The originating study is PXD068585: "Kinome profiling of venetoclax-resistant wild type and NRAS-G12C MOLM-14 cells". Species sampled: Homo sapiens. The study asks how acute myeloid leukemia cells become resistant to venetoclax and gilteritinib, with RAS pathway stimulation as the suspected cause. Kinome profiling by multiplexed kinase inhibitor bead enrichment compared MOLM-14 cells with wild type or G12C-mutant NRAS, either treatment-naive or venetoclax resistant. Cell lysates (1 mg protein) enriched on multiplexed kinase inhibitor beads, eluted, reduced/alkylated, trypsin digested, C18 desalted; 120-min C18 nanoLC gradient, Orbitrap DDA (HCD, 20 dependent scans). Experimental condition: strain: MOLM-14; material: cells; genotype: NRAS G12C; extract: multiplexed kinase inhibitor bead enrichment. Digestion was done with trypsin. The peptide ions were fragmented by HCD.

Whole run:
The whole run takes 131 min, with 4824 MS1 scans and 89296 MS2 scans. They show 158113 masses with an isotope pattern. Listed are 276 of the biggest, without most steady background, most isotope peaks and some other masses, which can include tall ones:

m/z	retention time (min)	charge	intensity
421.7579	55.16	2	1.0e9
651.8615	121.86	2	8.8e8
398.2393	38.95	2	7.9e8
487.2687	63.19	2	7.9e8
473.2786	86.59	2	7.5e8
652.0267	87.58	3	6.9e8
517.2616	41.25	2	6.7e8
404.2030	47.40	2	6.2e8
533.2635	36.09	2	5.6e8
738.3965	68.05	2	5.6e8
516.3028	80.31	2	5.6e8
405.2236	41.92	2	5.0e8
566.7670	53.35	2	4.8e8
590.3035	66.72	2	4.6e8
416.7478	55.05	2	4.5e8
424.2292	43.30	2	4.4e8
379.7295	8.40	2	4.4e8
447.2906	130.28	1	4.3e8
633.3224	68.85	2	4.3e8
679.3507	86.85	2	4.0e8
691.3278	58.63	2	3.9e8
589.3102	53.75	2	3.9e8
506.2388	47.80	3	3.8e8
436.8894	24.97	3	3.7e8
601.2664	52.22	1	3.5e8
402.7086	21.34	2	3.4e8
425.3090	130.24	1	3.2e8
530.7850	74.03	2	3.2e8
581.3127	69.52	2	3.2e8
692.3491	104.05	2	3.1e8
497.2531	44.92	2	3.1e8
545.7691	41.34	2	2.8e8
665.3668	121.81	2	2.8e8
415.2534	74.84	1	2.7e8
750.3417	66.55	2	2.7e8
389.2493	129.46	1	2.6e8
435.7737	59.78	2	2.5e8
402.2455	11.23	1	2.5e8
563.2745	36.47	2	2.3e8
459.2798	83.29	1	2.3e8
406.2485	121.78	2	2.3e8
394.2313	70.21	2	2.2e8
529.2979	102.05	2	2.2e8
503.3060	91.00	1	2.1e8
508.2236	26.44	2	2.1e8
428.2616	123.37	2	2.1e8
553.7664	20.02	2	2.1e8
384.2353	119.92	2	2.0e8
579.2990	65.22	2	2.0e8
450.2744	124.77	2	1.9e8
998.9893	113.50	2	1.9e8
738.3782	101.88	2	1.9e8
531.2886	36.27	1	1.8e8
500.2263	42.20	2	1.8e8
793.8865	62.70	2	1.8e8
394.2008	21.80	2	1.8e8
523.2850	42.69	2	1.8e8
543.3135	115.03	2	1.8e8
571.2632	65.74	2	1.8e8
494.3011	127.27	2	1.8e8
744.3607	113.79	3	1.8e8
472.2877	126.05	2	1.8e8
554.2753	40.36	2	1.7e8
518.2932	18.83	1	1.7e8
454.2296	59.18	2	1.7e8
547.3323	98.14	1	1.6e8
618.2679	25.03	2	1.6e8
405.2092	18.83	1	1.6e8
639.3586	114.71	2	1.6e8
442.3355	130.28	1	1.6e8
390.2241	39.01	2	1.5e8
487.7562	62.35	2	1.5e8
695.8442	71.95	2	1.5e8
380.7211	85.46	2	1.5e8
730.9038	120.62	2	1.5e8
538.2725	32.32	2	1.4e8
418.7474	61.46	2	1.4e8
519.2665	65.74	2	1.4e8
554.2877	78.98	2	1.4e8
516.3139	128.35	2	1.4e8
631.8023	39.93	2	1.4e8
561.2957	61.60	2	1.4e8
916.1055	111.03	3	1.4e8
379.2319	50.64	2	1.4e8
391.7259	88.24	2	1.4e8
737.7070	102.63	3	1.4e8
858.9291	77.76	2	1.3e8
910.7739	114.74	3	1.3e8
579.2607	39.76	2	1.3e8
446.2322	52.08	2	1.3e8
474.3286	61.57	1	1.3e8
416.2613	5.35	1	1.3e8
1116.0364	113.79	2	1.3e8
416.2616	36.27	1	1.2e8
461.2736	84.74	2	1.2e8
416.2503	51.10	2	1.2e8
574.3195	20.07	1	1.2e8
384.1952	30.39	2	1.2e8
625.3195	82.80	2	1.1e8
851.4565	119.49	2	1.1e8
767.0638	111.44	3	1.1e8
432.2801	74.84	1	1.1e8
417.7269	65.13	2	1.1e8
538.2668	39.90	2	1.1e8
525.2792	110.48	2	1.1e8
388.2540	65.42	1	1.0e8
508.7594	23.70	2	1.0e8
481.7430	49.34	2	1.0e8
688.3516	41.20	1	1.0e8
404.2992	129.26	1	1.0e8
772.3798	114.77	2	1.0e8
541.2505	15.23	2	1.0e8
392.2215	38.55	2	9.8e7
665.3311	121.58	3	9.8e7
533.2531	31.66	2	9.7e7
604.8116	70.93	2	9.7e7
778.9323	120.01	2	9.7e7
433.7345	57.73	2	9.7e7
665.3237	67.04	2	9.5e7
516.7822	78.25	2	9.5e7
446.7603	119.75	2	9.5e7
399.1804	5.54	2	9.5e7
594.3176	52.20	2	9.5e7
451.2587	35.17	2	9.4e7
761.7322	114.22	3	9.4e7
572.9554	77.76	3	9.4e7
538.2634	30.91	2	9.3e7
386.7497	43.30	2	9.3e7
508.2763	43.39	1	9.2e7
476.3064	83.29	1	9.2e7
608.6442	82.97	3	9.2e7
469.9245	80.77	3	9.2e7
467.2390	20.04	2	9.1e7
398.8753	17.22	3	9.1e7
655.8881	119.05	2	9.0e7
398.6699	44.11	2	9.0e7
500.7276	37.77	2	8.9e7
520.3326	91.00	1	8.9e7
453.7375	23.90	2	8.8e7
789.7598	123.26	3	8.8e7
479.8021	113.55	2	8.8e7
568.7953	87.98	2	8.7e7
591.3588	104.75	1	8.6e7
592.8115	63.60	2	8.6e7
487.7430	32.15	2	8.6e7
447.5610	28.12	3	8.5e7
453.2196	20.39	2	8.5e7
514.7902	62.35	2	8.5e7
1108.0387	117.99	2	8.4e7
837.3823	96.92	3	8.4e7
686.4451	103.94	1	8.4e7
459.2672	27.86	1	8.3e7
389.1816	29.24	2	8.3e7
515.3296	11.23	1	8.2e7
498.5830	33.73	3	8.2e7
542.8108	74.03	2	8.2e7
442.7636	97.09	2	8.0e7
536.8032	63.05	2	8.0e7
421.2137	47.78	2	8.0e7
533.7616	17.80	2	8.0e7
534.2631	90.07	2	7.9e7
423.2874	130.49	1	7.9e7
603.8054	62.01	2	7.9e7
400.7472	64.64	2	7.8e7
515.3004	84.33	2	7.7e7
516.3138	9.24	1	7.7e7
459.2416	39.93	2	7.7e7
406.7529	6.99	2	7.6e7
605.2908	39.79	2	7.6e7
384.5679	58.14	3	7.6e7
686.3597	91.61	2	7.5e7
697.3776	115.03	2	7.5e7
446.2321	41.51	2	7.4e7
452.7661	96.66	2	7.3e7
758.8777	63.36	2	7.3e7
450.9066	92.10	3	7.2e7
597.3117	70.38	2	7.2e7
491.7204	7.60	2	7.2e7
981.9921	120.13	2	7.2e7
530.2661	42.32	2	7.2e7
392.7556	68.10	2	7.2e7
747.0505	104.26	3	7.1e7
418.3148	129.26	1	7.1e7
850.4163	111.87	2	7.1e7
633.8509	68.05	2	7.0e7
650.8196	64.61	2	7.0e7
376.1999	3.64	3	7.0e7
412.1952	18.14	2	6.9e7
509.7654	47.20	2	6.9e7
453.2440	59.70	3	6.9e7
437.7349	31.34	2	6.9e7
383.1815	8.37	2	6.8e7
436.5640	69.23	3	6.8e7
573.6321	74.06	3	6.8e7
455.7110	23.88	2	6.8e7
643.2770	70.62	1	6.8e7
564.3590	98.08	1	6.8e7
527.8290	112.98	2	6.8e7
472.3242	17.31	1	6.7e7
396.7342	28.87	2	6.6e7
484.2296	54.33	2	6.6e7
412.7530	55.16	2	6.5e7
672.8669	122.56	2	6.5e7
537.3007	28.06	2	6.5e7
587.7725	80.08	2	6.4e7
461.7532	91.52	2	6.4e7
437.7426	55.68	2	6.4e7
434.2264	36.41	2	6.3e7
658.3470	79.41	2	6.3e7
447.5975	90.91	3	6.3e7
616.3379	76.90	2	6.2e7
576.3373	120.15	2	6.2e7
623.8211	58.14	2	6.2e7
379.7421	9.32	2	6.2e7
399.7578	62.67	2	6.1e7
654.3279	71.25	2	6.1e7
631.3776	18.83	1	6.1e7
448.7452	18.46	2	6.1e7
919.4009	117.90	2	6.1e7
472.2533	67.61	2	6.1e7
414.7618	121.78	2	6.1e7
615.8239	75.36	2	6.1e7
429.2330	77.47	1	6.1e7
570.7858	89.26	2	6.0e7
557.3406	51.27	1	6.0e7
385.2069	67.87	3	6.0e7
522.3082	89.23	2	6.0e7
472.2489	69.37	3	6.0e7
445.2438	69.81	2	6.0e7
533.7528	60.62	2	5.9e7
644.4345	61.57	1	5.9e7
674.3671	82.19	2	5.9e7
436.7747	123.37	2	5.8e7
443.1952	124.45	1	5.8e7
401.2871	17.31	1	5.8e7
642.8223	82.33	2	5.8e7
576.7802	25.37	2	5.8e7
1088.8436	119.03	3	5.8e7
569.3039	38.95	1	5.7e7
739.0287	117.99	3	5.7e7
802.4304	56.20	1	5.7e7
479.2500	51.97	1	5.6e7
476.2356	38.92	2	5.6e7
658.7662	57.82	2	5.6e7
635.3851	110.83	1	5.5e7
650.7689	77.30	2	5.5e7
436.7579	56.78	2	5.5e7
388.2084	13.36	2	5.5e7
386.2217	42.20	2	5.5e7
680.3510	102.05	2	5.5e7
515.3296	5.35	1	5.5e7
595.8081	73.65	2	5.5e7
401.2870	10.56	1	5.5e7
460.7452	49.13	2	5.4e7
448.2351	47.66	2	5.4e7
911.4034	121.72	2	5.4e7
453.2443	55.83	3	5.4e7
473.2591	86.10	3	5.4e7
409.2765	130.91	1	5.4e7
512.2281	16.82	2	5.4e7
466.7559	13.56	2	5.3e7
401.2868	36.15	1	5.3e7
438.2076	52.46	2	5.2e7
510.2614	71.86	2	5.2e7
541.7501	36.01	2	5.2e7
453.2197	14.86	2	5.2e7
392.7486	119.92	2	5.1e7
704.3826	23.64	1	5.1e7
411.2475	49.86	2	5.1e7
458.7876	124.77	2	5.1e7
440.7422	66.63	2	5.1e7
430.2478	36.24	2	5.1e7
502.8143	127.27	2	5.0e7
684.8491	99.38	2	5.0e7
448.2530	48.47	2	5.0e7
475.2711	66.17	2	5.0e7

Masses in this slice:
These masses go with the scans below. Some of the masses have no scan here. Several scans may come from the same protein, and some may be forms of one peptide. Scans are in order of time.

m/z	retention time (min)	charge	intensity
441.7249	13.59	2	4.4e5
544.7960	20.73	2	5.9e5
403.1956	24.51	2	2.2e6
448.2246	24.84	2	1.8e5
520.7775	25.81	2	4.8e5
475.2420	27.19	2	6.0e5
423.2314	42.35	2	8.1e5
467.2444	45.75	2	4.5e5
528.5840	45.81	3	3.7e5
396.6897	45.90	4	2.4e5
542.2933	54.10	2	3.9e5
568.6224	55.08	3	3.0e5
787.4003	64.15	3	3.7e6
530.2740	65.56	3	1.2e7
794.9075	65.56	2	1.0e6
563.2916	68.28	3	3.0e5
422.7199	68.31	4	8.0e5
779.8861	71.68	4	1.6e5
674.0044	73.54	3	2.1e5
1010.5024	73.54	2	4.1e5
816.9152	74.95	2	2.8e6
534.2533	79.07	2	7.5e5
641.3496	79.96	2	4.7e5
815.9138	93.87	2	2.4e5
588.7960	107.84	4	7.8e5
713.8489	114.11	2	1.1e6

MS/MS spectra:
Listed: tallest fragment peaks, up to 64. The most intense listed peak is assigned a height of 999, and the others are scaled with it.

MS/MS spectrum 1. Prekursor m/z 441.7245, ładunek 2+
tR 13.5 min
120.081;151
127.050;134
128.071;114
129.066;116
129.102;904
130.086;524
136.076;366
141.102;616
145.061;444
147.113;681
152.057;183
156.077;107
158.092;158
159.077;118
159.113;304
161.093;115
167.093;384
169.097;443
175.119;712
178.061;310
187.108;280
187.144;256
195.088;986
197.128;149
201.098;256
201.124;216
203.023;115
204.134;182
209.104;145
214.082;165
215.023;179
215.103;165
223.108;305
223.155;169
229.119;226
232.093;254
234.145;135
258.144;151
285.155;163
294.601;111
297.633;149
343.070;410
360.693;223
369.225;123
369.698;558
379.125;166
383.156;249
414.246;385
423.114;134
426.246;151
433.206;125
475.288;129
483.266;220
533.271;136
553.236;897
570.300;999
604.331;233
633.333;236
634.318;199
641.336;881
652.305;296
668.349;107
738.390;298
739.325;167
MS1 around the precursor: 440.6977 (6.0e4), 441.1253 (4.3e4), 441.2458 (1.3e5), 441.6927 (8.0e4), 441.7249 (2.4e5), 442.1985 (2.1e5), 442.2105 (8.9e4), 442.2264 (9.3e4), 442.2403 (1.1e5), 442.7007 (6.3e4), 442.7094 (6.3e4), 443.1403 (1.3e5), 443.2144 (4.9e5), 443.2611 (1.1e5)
Suggested sequence: GSPASGPGPR [almost certain, 99%]
Protein: Thymidine kinase 2, mitochondrial (TK2, O00142)
Peaks accounted for:
b2-H2O	127.050
b2	145.061
y1-NH3	158.092
y1	175.119
y8-H2O 2+	360.693
y8 2+	369.698
y4	426.246
y5	483.266
y6	570.300
y7	641.336
y8	738.390

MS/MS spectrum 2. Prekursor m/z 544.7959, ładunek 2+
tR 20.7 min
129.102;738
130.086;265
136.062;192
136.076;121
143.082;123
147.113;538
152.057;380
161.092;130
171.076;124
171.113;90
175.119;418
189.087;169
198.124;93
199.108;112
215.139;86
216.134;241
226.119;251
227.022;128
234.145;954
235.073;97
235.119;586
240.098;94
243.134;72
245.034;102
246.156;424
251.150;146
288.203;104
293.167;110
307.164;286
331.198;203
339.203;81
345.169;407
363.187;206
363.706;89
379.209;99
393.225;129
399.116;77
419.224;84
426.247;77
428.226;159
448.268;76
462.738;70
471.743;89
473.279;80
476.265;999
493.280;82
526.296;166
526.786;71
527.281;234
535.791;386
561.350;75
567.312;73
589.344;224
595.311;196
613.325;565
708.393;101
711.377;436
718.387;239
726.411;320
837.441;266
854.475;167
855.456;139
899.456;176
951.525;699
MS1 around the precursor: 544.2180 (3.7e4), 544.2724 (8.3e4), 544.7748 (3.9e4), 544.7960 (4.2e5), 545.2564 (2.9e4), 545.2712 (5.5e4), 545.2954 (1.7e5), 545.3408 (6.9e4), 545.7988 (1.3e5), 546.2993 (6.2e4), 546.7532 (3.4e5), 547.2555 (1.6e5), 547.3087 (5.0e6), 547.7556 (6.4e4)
Suggested sequence: HPQLHIESK [almost certain, 99%]
Protein: Casein kinase I isoform delta (CSNK1D, P48730) (or a close relative)
Peaks accounted for:
y1-H2O	129.102
y1-NH3	130.086
y1	147.113
int. PQ-CO	198.124
int. IE-CO	215.139
y2-H2O	216.134
int. PQ	226.119
y2	234.145
b2	235.119
int. IE	243.134
int. LH	251.150
b5 2+	307.164
int. PQL	339.203
b3-H2O	345.169
y3	363.187
b6 2+	363.706
int. QLH	379.209
b7-H2O 2+	419.224
b7 2+	428.226
a4	448.268
b8-H2O 2+	462.738
b8 2+	471.743
b4	476.265
int. LHIE	493.280
precursor-H2O 2+	535.791
int. PQLHI	589.344
b5-H2O	595.311
b5	613.325
b6-H2O	708.393
int. PQLHIE	718.387
b6	726.411
b7-H2O	837.441
y7	854.475
b7	855.456
y8	951.525

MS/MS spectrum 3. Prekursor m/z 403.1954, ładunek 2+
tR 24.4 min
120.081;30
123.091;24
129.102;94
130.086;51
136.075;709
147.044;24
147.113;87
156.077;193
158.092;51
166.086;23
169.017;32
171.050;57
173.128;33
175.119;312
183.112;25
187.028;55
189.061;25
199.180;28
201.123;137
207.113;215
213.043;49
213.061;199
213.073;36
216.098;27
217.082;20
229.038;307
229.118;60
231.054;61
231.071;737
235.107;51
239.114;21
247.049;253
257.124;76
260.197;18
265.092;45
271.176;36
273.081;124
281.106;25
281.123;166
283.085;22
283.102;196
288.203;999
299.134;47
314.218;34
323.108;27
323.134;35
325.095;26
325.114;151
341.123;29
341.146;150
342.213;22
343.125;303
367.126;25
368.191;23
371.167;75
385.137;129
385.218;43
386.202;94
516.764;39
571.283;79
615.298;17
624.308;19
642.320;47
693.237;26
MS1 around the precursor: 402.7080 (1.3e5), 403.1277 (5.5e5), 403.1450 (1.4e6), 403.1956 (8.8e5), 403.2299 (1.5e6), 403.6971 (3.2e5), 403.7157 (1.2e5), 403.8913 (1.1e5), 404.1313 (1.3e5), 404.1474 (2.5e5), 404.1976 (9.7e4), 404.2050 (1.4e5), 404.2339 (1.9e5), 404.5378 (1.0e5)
Suggested sequence: YASINTH [more likely than not, 75%]
Protein: Casein kinase I isoform delta (CSNK1D, P48730) (or a close relative), if the peptide is right
Peaks accounted for:
imm(Y)	136.075
y1	156.077
a2	207.113
b2	235.107
y2-H2O	239.114
y2	257.124
y3	371.167
int. ASIN	386.202
y5	571.283
y6-H2O	624.308
y6	642.320

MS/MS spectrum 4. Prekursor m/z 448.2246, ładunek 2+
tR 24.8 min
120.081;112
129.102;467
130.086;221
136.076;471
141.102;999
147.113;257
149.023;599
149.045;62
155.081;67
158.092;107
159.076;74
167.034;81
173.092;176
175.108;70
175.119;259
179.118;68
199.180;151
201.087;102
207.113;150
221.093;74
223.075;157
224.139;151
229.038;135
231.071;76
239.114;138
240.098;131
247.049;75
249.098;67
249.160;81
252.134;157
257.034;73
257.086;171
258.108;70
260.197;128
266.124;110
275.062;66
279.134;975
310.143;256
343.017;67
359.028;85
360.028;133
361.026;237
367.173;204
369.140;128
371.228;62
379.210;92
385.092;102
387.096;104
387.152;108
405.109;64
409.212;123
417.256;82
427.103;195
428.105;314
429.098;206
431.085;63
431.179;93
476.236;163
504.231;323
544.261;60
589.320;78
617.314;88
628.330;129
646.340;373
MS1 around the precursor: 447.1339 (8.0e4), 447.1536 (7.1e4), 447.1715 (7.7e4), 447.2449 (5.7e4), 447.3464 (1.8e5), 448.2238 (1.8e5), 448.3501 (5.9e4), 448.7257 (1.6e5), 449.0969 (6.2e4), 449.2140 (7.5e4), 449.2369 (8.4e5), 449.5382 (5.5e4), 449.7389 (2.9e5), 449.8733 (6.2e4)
Suggested sequence: THQHIPY [more likely than not, 80%]
Protein: Casein kinase I isoform delta (CSNK1D, P48730) (or a close relative), if the peptide is right
Peaks accounted for:
imm(Y)	136.076
b2	239.114
y2	279.134
b3	367.173
a4	476.236
b4	504.231
a5	589.320
b5	617.314

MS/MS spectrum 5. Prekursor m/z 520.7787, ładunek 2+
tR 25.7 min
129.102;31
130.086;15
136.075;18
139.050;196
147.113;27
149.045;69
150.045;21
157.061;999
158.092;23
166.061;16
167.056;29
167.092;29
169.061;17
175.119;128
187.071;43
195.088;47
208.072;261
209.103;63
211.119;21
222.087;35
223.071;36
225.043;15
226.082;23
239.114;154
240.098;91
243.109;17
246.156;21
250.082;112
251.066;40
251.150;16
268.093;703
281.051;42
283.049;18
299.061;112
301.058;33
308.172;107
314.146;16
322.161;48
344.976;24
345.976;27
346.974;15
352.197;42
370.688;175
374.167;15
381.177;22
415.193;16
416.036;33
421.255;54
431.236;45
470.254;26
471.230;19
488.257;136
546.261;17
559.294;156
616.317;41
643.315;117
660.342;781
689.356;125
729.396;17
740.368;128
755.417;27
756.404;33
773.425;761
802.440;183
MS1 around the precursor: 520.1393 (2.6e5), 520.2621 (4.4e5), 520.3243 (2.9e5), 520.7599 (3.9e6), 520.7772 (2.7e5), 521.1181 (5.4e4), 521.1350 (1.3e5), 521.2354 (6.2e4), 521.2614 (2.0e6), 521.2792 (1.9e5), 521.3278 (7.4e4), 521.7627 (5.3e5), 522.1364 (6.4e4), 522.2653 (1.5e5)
Suggested sequence: THLGIEQSR [about even, 55%]
Protein: Casein kinase I isoform delta (CSNK1D, P48730) (or a close relative), if the peptide is right
Peaks accounted for:
y1-NH3	158.092
y1	175.119
a2	211.119
b2	239.114
b3	352.197
y8 2+	470.254
y6	689.356
y7	802.440

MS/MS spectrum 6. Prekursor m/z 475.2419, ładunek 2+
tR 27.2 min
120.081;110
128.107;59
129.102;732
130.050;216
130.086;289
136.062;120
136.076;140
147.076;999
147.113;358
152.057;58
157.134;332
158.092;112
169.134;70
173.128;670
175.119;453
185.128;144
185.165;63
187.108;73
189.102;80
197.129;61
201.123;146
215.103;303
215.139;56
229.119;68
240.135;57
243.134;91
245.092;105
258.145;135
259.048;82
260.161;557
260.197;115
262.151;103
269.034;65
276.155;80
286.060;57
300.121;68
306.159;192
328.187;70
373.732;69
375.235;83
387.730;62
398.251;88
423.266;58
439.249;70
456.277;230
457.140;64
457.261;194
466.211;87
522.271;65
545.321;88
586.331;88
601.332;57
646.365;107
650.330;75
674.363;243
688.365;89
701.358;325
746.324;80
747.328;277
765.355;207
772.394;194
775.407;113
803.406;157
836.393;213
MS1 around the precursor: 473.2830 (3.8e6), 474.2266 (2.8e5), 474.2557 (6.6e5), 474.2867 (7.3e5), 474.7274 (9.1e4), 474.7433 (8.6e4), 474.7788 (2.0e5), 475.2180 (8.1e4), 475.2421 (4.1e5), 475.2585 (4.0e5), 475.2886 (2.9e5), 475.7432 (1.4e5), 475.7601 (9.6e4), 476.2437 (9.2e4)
Suggested sequence: LADQM(ox)ISR [almost certain, 99%]
Protein: Casein kinase I isoform delta (CSNK1D, P48730) (or a close relative)
Peaks accounted for:
a2	157.134
y1-NH3	158.092
y1	175.119
b2	185.128
y2	262.151
y3	375.235
y4	522.271
y5-CH4SO	586.331
y5	650.330
y6-CH4SO	701.358
y6	765.355
y7-CH4SO	772.394
y7	836.393

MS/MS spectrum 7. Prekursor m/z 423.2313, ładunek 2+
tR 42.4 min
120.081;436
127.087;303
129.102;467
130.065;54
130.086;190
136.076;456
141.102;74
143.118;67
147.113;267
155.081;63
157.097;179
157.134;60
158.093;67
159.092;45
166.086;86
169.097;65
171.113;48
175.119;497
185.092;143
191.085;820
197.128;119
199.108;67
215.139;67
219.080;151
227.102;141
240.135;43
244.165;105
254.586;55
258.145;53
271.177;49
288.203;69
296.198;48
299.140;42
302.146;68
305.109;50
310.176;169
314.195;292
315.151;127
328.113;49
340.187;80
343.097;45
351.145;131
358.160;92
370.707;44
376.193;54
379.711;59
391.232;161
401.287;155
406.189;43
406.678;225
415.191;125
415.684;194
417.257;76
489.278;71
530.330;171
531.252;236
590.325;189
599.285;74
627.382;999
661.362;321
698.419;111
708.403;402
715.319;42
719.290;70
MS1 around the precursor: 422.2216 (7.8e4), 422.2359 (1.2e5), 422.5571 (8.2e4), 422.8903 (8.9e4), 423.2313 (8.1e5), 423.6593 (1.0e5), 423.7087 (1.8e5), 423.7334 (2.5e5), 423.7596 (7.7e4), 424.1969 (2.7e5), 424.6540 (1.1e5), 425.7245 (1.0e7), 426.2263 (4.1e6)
Suggested sequence: M(ox)AEPLLR [more likely than not, 75%]; or M(ox)APELLR [less likely, 15%]
Two adjacent residues could be the other way round.
Protein: Rho GTPase-activating protein SYDE1 (SYDE1, Q6ZW31), if the peptide is right
Fragments explained for the leading candidate:
b2-CH4SO	155.081
y1-NH3	158.093
y1	175.119
a2	191.085
b2	219.080
y2-NH3	271.177
y2	288.203
y5 2+	314.195
int. EPL	340.187
precursor-CH4SO 2+	391.232
y3	401.287
y5	627.382
y6	698.419

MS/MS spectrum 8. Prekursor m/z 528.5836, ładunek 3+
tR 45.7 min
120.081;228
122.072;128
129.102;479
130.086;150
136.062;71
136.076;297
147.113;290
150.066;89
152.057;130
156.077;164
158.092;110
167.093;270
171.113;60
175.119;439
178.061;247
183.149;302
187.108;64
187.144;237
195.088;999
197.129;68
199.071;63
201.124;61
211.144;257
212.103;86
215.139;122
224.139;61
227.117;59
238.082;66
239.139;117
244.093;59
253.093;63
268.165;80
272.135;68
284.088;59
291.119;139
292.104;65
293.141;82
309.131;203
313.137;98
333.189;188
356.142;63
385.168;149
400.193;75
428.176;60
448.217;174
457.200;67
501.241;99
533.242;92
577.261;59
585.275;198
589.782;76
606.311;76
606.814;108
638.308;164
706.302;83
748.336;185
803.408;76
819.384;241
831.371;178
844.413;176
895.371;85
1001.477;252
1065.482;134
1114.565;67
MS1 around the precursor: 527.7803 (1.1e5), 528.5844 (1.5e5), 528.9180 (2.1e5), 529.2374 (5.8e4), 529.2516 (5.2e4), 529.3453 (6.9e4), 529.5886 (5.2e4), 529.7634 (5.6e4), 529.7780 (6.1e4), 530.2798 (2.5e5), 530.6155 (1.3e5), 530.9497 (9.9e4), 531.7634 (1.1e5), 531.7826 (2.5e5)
Suggested sequence: GHNPLGLM(ox)YHDASR [almost certain, 99%]
Protein: Thymidine kinase 2, mitochondrial (TK2, O00142)
Peaks accounted for:
imm(Y)	136.076
y1-NH3	158.092
a2	167.093
int. LG	171.113
y1	175.119
int. PL-CO	183.149
b2	195.088
int. PL	211.144
int. NP	212.103
int. HD	253.093
int. PLG	268.165
b3-H2O	291.119
b3-NH3	292.104
y5 2+	293.141
b3	309.131
y3	333.189
y4	448.217
y9-CH4SO 2+	501.241
y9 2+	533.242
y5	585.275
y10 2+	589.782
y11-CH4SO 2+	606.311
y11-CH4SO 2+ isotope	606.814
y11 2+	638.308
y6	748.336
b8-NH3	819.384
y7-CH4SO	831.371
y7	895.371
y9-CH4SO	1001.477
y9	1065.482
y10-CH4SO	1114.565

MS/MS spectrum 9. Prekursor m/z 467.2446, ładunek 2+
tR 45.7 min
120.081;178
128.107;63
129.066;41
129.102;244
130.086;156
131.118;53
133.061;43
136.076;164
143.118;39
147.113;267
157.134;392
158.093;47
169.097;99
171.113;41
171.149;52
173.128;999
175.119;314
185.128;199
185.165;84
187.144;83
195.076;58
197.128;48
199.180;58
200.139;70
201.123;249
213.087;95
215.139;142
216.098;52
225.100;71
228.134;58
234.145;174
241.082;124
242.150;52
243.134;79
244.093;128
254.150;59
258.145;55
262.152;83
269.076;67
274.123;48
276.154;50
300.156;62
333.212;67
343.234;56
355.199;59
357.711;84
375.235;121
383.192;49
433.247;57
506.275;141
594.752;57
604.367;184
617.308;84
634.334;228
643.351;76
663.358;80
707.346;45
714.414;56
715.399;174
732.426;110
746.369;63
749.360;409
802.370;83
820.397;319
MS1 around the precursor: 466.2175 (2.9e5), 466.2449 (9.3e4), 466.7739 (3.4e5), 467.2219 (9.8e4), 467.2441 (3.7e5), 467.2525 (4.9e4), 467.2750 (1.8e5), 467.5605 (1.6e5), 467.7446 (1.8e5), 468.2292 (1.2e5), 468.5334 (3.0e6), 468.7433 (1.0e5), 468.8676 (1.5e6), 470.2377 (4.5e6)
Compared with scan 6, the neutral mass is about 15.99 Da lighter. Shared peaks include that scan's b2, y1, y2 and y3. Shifted by that mass: that scan's y4 to 506.275, y5 to 634.334, y6 to 749.360, y7 to 820.397.
Suggested sequence: LADQMISR [almost certain, 99%]
Protein: Casein kinase I isoform delta (CSNK1D, P48730) (or a close relative)
Peaks accounted for:
a2	157.134
y1-NH3	158.093
y1	175.119
b2	185.128
y2	262.152
b3	300.156
y3	375.235
y4	506.275
y5-NH3	617.308
y5	634.334
y6	749.360
y7	820.397

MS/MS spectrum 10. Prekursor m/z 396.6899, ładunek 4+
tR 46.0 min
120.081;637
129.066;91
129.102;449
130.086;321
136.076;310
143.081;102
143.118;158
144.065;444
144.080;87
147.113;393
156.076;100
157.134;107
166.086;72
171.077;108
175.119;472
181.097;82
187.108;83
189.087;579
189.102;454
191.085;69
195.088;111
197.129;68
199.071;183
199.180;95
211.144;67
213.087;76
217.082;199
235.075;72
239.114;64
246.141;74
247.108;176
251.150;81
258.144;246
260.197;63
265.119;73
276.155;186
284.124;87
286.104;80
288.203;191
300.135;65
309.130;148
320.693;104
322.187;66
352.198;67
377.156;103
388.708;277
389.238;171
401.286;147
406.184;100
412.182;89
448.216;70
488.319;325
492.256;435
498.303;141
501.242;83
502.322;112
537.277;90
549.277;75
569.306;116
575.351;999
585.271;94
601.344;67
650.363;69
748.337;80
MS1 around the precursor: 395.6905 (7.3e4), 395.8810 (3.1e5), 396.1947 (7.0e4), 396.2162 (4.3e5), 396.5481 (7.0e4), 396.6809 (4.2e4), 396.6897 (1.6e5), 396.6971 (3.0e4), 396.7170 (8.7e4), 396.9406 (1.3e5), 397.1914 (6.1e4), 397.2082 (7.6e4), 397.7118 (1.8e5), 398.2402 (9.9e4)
The same neutral mass as scan 8, at another charge and at about the same time. Recurring here: that scan's b2, b3, y1, y4, y5 and y6.
Suggested sequence: GHNPLGLM(ox)YHDASR [highly likely, 90%]
Protein: Thymidine kinase 2, mitochondrial (TK2, O00142)
Peaks accounted for:
imm(Y)	136.076
y1	175.119
b2	195.088
b3	309.130
b4	406.184
y4	448.216
y5	585.271
y6	748.337

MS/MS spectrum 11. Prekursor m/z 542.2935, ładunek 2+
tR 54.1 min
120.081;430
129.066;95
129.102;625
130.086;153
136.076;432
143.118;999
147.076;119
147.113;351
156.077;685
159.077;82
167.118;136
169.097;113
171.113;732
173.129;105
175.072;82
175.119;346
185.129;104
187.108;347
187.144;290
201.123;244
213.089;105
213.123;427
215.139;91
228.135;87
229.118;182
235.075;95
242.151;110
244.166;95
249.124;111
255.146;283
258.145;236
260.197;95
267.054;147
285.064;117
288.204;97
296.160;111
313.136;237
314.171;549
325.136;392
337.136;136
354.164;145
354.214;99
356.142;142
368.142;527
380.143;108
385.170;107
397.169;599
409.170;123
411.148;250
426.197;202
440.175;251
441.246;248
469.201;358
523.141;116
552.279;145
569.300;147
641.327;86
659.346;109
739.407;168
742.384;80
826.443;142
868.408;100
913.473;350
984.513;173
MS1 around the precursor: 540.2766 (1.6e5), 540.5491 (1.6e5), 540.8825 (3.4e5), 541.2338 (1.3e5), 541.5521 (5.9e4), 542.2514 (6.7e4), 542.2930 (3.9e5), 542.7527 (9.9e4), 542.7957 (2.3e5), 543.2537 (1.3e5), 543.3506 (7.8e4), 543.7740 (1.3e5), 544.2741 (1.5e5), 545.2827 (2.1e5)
Suggested sequence: VASSGLQSVVH [almost certain, 99%]
Protein: Casein kinase I isoform delta (CSNK1D, P48730)
Peaks accounted for:
a2	143.118
y1	156.077
b2	171.113
y2	255.146
b3	258.145
y3	354.214
y4	441.246
y5-NH3	552.279
y5	569.300
y7	739.407
y8	826.443
y9	913.473
y10	984.513

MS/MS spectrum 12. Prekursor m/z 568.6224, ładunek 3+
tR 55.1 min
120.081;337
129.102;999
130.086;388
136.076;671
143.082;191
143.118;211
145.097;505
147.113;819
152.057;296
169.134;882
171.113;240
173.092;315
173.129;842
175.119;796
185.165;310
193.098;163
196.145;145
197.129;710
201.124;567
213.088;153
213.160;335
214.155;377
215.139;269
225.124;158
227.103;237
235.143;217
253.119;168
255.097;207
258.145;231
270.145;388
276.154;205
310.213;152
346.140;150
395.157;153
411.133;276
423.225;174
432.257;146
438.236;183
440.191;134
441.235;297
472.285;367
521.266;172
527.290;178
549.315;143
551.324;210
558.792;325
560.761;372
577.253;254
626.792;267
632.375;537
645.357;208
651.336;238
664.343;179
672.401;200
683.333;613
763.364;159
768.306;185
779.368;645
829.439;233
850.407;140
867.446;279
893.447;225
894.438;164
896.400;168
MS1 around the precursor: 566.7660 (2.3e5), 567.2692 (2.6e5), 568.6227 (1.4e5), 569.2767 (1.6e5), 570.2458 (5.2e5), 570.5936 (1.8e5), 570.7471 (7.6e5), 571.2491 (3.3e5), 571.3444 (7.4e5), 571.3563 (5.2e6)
Suggested sequence: AAPVLVIEADHHM(ox)ER [about even, 60%]
Protein: Thymidine kinase 2, mitochondrial (TK2, O00142), if the peptide is right
Peaks accounted for:
b2	143.082
y1	175.119
y13 3+	521.266
y9 2+	577.253
y10 2+	626.792
y11-CH4SO 2+	651.336
y11 2+	683.333

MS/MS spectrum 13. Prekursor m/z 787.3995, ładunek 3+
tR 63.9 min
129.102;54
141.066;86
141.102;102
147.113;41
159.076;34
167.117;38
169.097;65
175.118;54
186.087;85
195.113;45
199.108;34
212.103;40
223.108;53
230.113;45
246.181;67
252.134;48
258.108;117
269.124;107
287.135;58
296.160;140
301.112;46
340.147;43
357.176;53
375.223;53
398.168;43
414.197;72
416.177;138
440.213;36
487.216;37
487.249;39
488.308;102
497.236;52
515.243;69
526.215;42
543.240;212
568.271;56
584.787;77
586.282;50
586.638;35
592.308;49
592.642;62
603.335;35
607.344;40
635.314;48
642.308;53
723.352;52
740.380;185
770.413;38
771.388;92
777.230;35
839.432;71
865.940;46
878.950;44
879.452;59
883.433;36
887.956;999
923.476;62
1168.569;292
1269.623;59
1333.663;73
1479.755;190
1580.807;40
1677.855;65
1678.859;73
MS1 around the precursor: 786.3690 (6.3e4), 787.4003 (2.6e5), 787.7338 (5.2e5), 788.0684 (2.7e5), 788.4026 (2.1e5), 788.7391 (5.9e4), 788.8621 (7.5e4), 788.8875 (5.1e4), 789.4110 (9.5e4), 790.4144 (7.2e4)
Suggested sequence: GTQEVAPPTPLTPTSHTANTSPR [almost certain, 99%]
Protein: Casein kinase I isoform delta (CSNK1D, P48730)
Peaks accounted for:
b2-H2O	141.066
int. AP-CO	141.102
b2	159.076
int. PP-CO	167.117
int. AP	169.097
y1	175.118
int. AN	186.087
int. PP	195.113
int. PT	199.108
int. TQ-H2O	212.103
int. TQ	230.113
int. QE	258.108
b3-H2O	269.124
b3	287.135
int. PPT	296.160
int. QEV	357.176
b4-H2O	398.168
b4	416.177
a5	487.249
b5-H2O	497.236
b5	515.243
b6-H2O	568.271
y11 2+	584.787
b6	586.282
int. PPTPLT	607.344
y12 2+	635.314
y14 2+	740.380
y16 2+	839.432
y17-H2O 2+	878.950
y17-NH3 2+	879.452
y8	883.433
y17 2+	887.956
y18 2+	923.476
y11	1168.569
y12	1269.623
y14	1479.755
y15	1580.807
y16	1677.855
y16 isotope	1678.859

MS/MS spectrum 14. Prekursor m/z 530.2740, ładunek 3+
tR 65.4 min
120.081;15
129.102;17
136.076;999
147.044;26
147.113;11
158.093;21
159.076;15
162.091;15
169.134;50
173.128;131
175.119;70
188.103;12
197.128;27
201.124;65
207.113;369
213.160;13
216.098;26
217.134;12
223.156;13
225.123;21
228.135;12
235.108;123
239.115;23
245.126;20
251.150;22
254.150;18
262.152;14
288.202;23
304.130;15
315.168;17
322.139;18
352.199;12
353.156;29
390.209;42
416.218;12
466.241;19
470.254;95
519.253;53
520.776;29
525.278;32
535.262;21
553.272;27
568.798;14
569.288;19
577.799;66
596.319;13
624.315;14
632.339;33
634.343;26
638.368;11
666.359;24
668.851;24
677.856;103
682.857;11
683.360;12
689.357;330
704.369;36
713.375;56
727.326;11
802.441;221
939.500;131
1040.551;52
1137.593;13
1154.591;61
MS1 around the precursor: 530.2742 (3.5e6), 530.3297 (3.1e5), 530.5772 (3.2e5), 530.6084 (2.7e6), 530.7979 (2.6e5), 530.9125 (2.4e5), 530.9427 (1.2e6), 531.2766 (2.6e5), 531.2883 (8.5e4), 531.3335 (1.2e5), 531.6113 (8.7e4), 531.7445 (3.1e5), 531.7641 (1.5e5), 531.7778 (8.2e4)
Suggested sequence: YASINTHLGIEQSR [almost certain, 99%]
Protein: Casein kinase I isoform delta (CSNK1D, P48730) (or a close relative)
Peaks accounted for:
imm(Y)	136.076
y1-NH3	158.093
int. AS	159.076
int. SI-CO	173.128
y1	175.119
int. NT-CO	188.103
int. SI	201.124
a2	207.113
int. NT	216.098
int. HL-CO	223.156
int. IN	228.135
b2	235.108
int. TH	239.115
y2-NH3	245.126
int. HL	251.150
y2	262.152
b3-H2O	304.130
int. SIN	315.168
b3	322.139
int. THL	352.199
int. NTH	353.156
y3	390.209
int. INTH	466.241
y8 2+	470.254
y4	519.253
y9 2+	520.776
y10-H2O 2+	568.798
y10-NH3 2+	569.288
y10 2+	577.799
y5	632.339
y11 2+	634.343
y12-H2O 2+	668.851
y12 2+	677.856
y6	689.357
y13-H2O 2+	704.369
y13 2+	713.375
y7	802.441
y8	939.500
y9	1040.551
y10	1154.591

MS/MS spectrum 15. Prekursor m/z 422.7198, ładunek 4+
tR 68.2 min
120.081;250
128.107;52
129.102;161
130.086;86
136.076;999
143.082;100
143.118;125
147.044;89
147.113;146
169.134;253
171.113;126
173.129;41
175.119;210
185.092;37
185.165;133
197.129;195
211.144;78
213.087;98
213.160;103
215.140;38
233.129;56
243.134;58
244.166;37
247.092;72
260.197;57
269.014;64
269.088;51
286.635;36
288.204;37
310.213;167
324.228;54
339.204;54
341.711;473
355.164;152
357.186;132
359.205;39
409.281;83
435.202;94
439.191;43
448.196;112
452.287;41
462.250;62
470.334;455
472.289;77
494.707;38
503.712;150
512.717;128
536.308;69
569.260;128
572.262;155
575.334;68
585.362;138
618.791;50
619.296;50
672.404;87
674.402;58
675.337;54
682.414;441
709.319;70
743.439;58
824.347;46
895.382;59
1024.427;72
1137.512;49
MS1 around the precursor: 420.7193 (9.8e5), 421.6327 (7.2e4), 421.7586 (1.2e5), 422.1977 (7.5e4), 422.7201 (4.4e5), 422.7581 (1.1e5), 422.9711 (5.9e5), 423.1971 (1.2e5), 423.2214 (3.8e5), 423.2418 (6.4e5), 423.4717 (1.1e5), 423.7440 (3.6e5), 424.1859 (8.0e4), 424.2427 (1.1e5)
Suggested sequence: AAPVLVIEADHHMER [almost certain, 99%]
Protein: Thymidine kinase 2, mitochondrial (TK2, O00142)
Peaks accounted for:
b2	143.082
y1	175.119
y4 2+	286.635
int. PVL	310.213
b4	339.204
y5 2+	355.164
int. PVLV	409.281
y3	435.202
y7-H2O 2+	439.191
y7 2+	448.196
b5	452.287
y8-H2O 2+	503.712
y8 2+	512.717
y9 2+	569.260
y4	572.262
y10 2+	618.791
y10 2+ isotope	619.296
y11 2+	675.337
y5	709.319
y6	824.347
y7	895.382
y8	1024.427
y9	1137.512

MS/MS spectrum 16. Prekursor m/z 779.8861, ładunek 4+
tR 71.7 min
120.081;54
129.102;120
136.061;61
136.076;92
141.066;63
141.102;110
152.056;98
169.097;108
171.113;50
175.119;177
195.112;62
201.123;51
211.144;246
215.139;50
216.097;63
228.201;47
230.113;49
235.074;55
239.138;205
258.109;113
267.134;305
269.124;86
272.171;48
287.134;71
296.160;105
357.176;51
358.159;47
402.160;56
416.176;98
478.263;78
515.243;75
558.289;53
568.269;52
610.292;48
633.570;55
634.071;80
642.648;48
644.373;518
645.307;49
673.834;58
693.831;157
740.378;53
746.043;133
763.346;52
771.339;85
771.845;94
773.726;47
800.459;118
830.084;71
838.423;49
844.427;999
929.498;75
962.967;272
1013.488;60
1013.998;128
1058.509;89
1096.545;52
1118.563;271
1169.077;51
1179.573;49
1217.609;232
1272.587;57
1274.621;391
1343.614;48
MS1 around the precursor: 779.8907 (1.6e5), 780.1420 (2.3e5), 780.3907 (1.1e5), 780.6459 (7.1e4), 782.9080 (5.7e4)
Compared with scan 13, this peptide measures about 756.34 Da heavier. Shared peaks include scan 13's b3, b4, b5 and y1. Moved by the same mass, divided by the ion's charge: scan 13's y11 2+ to 962.967 (y18 2+ here), y12 2+ to 1013.488 (y19 2+ here), y14 2+ to 1118.563 (y21 2+ here), y16 2+ to 1217.609 (y23 2+ here).
Suggested sequence: GTQEVAPPTPLTPTSHTANTSPRPVSGMER [highly likely, 90%]
Protein: Casein kinase I isoform delta (CSNK1D, P48730)
Peaks accounted for:
b2-H2O	141.066
y1	175.119
b3-H2O	269.124
b3	287.134
int. PPT	296.160
int. QEV	357.176
b4	416.176
b5	515.243
y10 2+	558.289
b6-H2O	568.269
y21 3+	746.043
y24 3+	844.427
y18 2+	962.967
y19 2+	1013.488
y19 2+ isotope	1013.998
y21 2+	1118.563
y22 2+	1169.077
y23 2+	1217.609

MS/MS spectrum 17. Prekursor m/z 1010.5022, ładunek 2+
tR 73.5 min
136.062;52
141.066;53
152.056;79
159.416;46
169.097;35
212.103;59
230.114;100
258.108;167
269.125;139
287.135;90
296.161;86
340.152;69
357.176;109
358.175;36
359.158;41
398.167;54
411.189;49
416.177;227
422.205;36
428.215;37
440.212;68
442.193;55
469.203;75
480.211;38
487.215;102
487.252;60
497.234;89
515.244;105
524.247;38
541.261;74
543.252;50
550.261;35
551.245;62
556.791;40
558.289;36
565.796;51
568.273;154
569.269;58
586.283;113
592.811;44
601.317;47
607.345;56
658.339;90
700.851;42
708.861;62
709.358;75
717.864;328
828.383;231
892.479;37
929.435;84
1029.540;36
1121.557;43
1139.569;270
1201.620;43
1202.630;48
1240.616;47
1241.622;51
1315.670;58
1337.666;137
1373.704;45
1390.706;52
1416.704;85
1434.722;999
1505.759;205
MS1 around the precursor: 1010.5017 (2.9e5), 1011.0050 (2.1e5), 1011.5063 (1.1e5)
Compared with scan 13, this peptide measures about 340.19 Da lighter. Shared peaks include scan 13's b3, b4, b5 and b6. Shifted by that mass: scan 13's y8 to 543.252 (y5 here), y11 to 828.383 (y8 here), y12 to 929.435 (y9 here), y14 to 1139.569 (y11 here), y15 to 1240.616 (y12 here).
Suggested sequence: GTQEVAPPTPLTPTSHTANT [almost certain, 99%]
Protein: Casein kinase I isoform delta (CSNK1D, P48730)
Peaks accounted for:
b2-H2O	141.066
int. AP	169.097
int. TQ-H2O	212.103
int. TQ	230.114
int. QE	258.108
b3-H2O	269.125
b3	287.135
int. PPT	296.161
int. QEV	357.176
int. TQE	359.158
b4-H2O	398.167
b4	416.177
int. QEVA	428.215
a5	487.252
b5-H2O	497.234
b5	515.244
int. PTSHT	524.247
y5	543.252
a6	558.289
b6-H2O	568.273
b6	586.283
int. PPTPLT	607.345
y14-H2O 2+	708.861
y14-H2O 2+ isotope	709.358
y14 2+	717.864
y8	828.383
y9	929.435
y11-H2O	1121.557
y11	1139.569
y12	1240.616
y12 isotope	1241.622
y13	1337.666
b14-NH3	1373.704
y14-H2O	1416.704
y14	1434.722
y15	1505.759

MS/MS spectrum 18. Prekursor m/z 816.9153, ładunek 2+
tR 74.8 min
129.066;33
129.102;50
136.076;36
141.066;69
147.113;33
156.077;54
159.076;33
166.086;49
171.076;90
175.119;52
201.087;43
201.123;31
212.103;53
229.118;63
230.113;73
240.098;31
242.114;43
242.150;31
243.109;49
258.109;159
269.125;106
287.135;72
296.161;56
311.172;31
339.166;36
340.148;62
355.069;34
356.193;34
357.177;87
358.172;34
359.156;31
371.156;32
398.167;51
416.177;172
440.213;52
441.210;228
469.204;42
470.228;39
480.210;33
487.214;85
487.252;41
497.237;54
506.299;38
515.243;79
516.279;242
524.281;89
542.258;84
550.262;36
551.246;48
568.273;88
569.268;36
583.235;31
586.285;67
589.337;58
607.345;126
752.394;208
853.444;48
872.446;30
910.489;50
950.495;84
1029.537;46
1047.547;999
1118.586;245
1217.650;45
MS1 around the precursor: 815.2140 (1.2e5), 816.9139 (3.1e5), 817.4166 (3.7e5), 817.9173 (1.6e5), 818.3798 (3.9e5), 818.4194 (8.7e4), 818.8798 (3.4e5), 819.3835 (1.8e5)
Relative to scan 17, the neutral mass is about 387.17 Da lighter. Shared peaks include scan 17's b3, b4, b5 and b6. Moved by the same mass: scan 17's y5 to 156.077 (y1 here), y8 to 441.210 (y4 here), y9 to 542.258 (y5 here), y11 to 752.394 (y7 here), y12 to 853.444 (y8 here).
Suggested sequence: GTQEVAPPTPLTPTSH [almost certain, 99%]
Protein: Casein kinase I isoform delta (CSNK1D, P48730)
Peaks accounted for:
b2-H2O	141.066
y1	156.077
b2	159.076
int. EV-CO	201.123
int. TQ-H2O	212.103
int. EV	229.118
int. TQ	230.113
int. QE-H2O	240.098
y2	243.109
int. QE	258.109
b3-H2O	269.125
b3	287.135
int. PPT	296.161
int. QEV-H2O	339.166
int. QEV	357.177
int. TQE	359.156
b4-H2O	398.167
b4	416.177
y4	441.210
a5	487.252
b5-H2O	497.237
int. PPTPL	506.299
b5	515.243
y10 2+	524.281
y5	542.258
b6-H2O	568.273
b6	586.285
int. PPTPLT	607.345
y7	752.394
y8	853.444
y9	950.495
y10-H2O	1029.537
y10	1047.547
y11	1118.586
y12	1217.650

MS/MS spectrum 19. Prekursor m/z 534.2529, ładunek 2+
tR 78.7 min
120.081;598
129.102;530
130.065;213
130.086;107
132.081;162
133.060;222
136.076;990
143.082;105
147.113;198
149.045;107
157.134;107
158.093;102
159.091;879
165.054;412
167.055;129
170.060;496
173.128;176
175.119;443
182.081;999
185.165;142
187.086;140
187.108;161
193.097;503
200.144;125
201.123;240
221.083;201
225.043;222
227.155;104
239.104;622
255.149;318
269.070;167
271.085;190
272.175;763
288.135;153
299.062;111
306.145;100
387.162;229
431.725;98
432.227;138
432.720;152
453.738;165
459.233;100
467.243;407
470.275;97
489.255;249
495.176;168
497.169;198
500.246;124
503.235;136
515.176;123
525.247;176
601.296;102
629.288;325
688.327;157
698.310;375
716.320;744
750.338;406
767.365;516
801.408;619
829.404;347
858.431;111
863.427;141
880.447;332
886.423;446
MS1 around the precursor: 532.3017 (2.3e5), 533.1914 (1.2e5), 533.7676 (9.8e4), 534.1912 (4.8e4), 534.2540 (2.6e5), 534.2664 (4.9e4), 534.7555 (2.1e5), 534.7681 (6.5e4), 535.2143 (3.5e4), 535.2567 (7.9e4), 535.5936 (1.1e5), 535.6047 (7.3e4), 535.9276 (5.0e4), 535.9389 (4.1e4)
Suggested sequence: RDDLESLGY [almost certain, 99%]
Protein: Casein kinase I isoform delta (CSNK1D, P48730) (or a close relative)
Peaks accounted for:
imm(Y)	136.076
y1	182.081
y2	239.104
b5-H2O 2+	306.145
b3	387.162
b4	500.246
precursor-H2O 2+	525.247
a5	601.296
b5	629.288
a6	688.327
b6-H2O	698.310
b6	716.320
a7	801.408
b7	829.404
a8	858.431
b8	886.423

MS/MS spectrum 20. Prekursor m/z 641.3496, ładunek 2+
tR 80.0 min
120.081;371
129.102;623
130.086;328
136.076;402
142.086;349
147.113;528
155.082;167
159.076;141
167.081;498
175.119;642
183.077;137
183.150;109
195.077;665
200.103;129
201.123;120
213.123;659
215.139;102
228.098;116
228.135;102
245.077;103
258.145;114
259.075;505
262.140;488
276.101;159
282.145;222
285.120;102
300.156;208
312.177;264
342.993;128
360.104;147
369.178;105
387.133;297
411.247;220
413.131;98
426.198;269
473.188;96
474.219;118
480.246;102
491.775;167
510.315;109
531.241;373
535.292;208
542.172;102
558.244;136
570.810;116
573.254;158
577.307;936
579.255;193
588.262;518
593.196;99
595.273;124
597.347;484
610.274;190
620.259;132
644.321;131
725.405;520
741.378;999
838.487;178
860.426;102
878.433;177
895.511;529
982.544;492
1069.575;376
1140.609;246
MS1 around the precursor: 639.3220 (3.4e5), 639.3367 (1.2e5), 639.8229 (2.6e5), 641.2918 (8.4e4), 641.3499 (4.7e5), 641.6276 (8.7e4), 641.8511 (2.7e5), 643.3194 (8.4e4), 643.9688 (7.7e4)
Suggested sequence: (ac)-VASSGLQSVVHR [highly likely, 85%]
Protein: Casein kinase I isoform delta (CSNK1D, P48730)
Peaks accounted for:
b1	142.086
y1	175.119
b2	213.123
int. SGL	258.145
b3-H2O	282.145
b3	300.156
y2	312.177
b4-H2O	369.178
y3	411.247
b5-H2O	426.198
y9 2+	491.775
y4	510.315
y10 2+	535.292
y11 2+	570.810
y5	597.347
y6	725.405
y7	838.487
y8	895.511
y9	982.544
y10	1069.575
y11	1140.609

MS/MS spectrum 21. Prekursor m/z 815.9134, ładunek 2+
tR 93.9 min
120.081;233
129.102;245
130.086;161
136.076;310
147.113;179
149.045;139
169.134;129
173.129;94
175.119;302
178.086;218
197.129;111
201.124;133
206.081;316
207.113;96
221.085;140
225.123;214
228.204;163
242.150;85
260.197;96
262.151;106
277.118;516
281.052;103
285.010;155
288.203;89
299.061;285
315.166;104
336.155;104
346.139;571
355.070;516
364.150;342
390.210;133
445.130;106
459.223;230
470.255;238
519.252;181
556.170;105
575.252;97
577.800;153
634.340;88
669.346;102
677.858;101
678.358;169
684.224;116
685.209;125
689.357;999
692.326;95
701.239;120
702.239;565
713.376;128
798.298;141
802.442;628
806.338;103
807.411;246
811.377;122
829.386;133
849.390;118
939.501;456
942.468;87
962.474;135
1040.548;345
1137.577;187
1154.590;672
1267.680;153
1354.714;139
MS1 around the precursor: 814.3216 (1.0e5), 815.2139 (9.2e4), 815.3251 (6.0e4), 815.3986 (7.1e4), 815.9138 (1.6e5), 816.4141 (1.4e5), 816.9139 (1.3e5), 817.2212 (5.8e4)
Relative to scan 14, the neutral mass is about 42.01 Da heavier. The peaks in common include that scan's y8, y8 2+, y9, y10, y10 2+, y11 2+, y12 2+ and y13 2+. Shifted by that mass: scan 14's b2 to 277.118, b3 to 364.150.
Suggested sequence: (ac)-YASINTHLGIEQSR [highly likely, 85%]
Protein: Casein kinase I isoform delta (CSNK1D, P48730) (or a close relative)
Peaks accounted for:
imm(Y)	136.076
int. SI-CO	173.129
y1	175.119
a1	178.086
int. SI	201.124
b1	206.081
y2	262.151
b2	277.118
int. SIN	315.166
a3	336.155
b3-H2O	346.139
b3	364.150
y3	390.210
b4-H2O	459.223
y8 2+	470.255
y4	519.252
y10 2+	577.800
y11 2+	634.340
y12-NH3 2+	669.346
y12 2+	677.858
y6	689.357
b6	692.326
y13 2+	713.376
y7	802.442
b7-H2O	811.377
b7	829.386
y8	939.501
b8	942.468
y9	1040.548
y10	1154.590
y11	1267.680
y12	1354.714

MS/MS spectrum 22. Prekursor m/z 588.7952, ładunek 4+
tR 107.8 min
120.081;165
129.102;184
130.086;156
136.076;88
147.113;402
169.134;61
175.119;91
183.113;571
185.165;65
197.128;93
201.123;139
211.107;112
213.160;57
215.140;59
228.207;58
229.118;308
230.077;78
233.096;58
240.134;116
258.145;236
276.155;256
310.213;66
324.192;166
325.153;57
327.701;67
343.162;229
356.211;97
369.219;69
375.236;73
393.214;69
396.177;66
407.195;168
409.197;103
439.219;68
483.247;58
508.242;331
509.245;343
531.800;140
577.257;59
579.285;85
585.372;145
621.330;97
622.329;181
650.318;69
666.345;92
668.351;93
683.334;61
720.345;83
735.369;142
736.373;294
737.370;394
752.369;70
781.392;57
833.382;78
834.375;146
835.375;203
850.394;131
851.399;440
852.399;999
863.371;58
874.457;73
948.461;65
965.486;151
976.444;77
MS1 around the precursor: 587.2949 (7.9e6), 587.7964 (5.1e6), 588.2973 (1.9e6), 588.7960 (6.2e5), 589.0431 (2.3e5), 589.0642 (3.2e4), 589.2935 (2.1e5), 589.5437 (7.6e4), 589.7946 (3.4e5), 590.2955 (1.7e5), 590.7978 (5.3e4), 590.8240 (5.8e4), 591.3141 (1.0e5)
Suggested sequence: GSLFPM(ox)AAPVLVIEADHHM(ox)ER [highly likely, 90%]
Protein: Thymidine kinase 2, mitochondrial (TK2, O00142)
Peaks accounted for:
imm(F)	120.081
y1	175.119
b3-H2O	240.134
b3	258.145
y9 2+	577.257
y11 2+	683.334
b7	720.345
y13 2+	781.392

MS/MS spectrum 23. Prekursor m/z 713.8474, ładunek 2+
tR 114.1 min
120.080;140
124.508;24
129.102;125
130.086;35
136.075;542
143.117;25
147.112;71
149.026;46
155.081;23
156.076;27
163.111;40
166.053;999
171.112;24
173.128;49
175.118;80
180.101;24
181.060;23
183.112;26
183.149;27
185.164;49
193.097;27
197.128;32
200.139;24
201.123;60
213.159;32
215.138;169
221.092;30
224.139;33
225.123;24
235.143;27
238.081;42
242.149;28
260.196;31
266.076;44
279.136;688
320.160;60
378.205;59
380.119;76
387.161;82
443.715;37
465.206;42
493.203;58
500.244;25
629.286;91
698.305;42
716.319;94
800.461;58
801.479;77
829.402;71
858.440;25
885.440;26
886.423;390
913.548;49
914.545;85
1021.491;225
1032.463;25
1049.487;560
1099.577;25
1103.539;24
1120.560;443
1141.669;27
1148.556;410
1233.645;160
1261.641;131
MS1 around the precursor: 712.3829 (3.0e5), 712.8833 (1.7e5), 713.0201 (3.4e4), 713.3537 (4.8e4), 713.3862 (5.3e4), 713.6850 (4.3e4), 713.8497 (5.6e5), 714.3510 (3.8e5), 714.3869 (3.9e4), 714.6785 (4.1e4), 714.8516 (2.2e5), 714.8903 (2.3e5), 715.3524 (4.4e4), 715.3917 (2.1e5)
Against scan 19, this peptide measures about 359.19 Da heavier. The peaks in common include that scan's b3, b4, b5, b6, b7 and b8.
Suggested sequence: RDDLESLGYVLM(ox) [almost certain, 99%]
Protein: Casein kinase I isoform delta (CSNK1D, P48730) (or a close relative)
Peaks accounted for:
imm(Y)	136.075
int. LG-CO	143.117
y1	166.053
int. LG	171.112
int. SL-CO	173.128
int. SL-H2O	183.112
int. VL-CO	185.164
int. GY-CO	193.097
int. SL	201.123
int. VL	213.159
y2-CH4SO	215.138
int. GY	221.092
y2	279.136
int. GYV	320.160
y3	378.205
b3	387.161
b8 2+	443.715
b4	500.244
b5	629.286
b6-H2O	698.305
b6	716.319
b7	829.402
b8	886.423
a9	1021.491
b9-NH3	1032.463
b9	1049.487
a10	1120.560
b10	1148.556
a11	1233.645
b11	1261.641

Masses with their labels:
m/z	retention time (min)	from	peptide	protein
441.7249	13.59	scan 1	GSPASGPGPR	TK2
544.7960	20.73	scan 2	HPQLHIESK	CSNK1D (or a close relative)
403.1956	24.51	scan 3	YASINTH (uncertain)	CSNK1D (or a close relative), if the peptide is right
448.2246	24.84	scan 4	THQHIPY (uncertain)	CSNK1D (or a close relative), if the peptide is right
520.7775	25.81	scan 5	THLGIEQSR (uncertain)	CSNK1D (or a close relative), if the peptide is right
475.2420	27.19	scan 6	LADQM(ox)ISR	CSNK1D (or a close relative)
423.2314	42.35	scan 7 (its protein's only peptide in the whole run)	M(ox)AEPLLR (uncertain)	SYDE1, if the peptide is right (rests on one peptide)
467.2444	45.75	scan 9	LADQMISR	CSNK1D (or a close relative)
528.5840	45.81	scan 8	GHNPLGLM(ox)YHDASR	TK2
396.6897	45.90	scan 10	GHNPLGLM(ox)YHDASR	TK2
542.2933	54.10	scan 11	VASSGLQSVVH	CSNK1D
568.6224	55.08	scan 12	AAPVLVIEADHHM(ox)ER (uncertain)	TK2, if the peptide is right
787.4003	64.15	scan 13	GTQEVAPPTPLTPTSHTANTSPR	CSNK1D
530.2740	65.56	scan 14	YASINTHLGIEQSR	CSNK1D (or a close relative)
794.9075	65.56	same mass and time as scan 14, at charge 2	YASINTHLGIEQSR	CSNK1D (or a close relative)
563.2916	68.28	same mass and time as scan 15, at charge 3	AAPVLVIEADHHMER	TK2
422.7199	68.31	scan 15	AAPVLVIEADHHMER	TK2
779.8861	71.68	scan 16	GTQEVAPPTPLTPTSHTANTSPRPVSGMER	CSNK1D
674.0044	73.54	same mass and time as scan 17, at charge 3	GTQEVAPPTPLTPTSHTANT	CSNK1D
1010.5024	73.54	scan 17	GTQEVAPPTPLTPTSHTANT	CSNK1D
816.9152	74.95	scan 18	GTQEVAPPTPLTPTSH	CSNK1D
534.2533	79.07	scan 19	RDDLESLGY	CSNK1D (or a close relative)
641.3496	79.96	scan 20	(ac)-VASSGLQSVVHR	CSNK1D
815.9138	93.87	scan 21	(ac)-YASINTHLGIEQSR	CSNK1D (or a close relative)
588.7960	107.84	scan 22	GSLFPM(ox)AAPVLVIEADHHM(ox)ER	TK2
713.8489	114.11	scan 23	RDDLESLGYVLM(ox)	CSNK1D (or a close relative)

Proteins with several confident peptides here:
- Scans 1, 8, 10, 15 and 22: 4 peptides of Thymidine kinase 2, mitochondrial (TK2, O00142). These scans cover residues 23-32, 91-104 and 223-243 of its 265 residues. Scan 12 may belong here too.
- Scans 2, 6, 9, 11, 13, 14, 16, 17, 18, 19, 20, 21 and 23: 11 peptides of Casein kinase I isoform delta (CSNK1D, P48730). These scans cover residues 46-54, 108-115, 179-204, 336-365 and 404-415 of its 415 residues. 5 of the peptides could also come from a close relative. Scans 3, 4 and 5 may belong here too.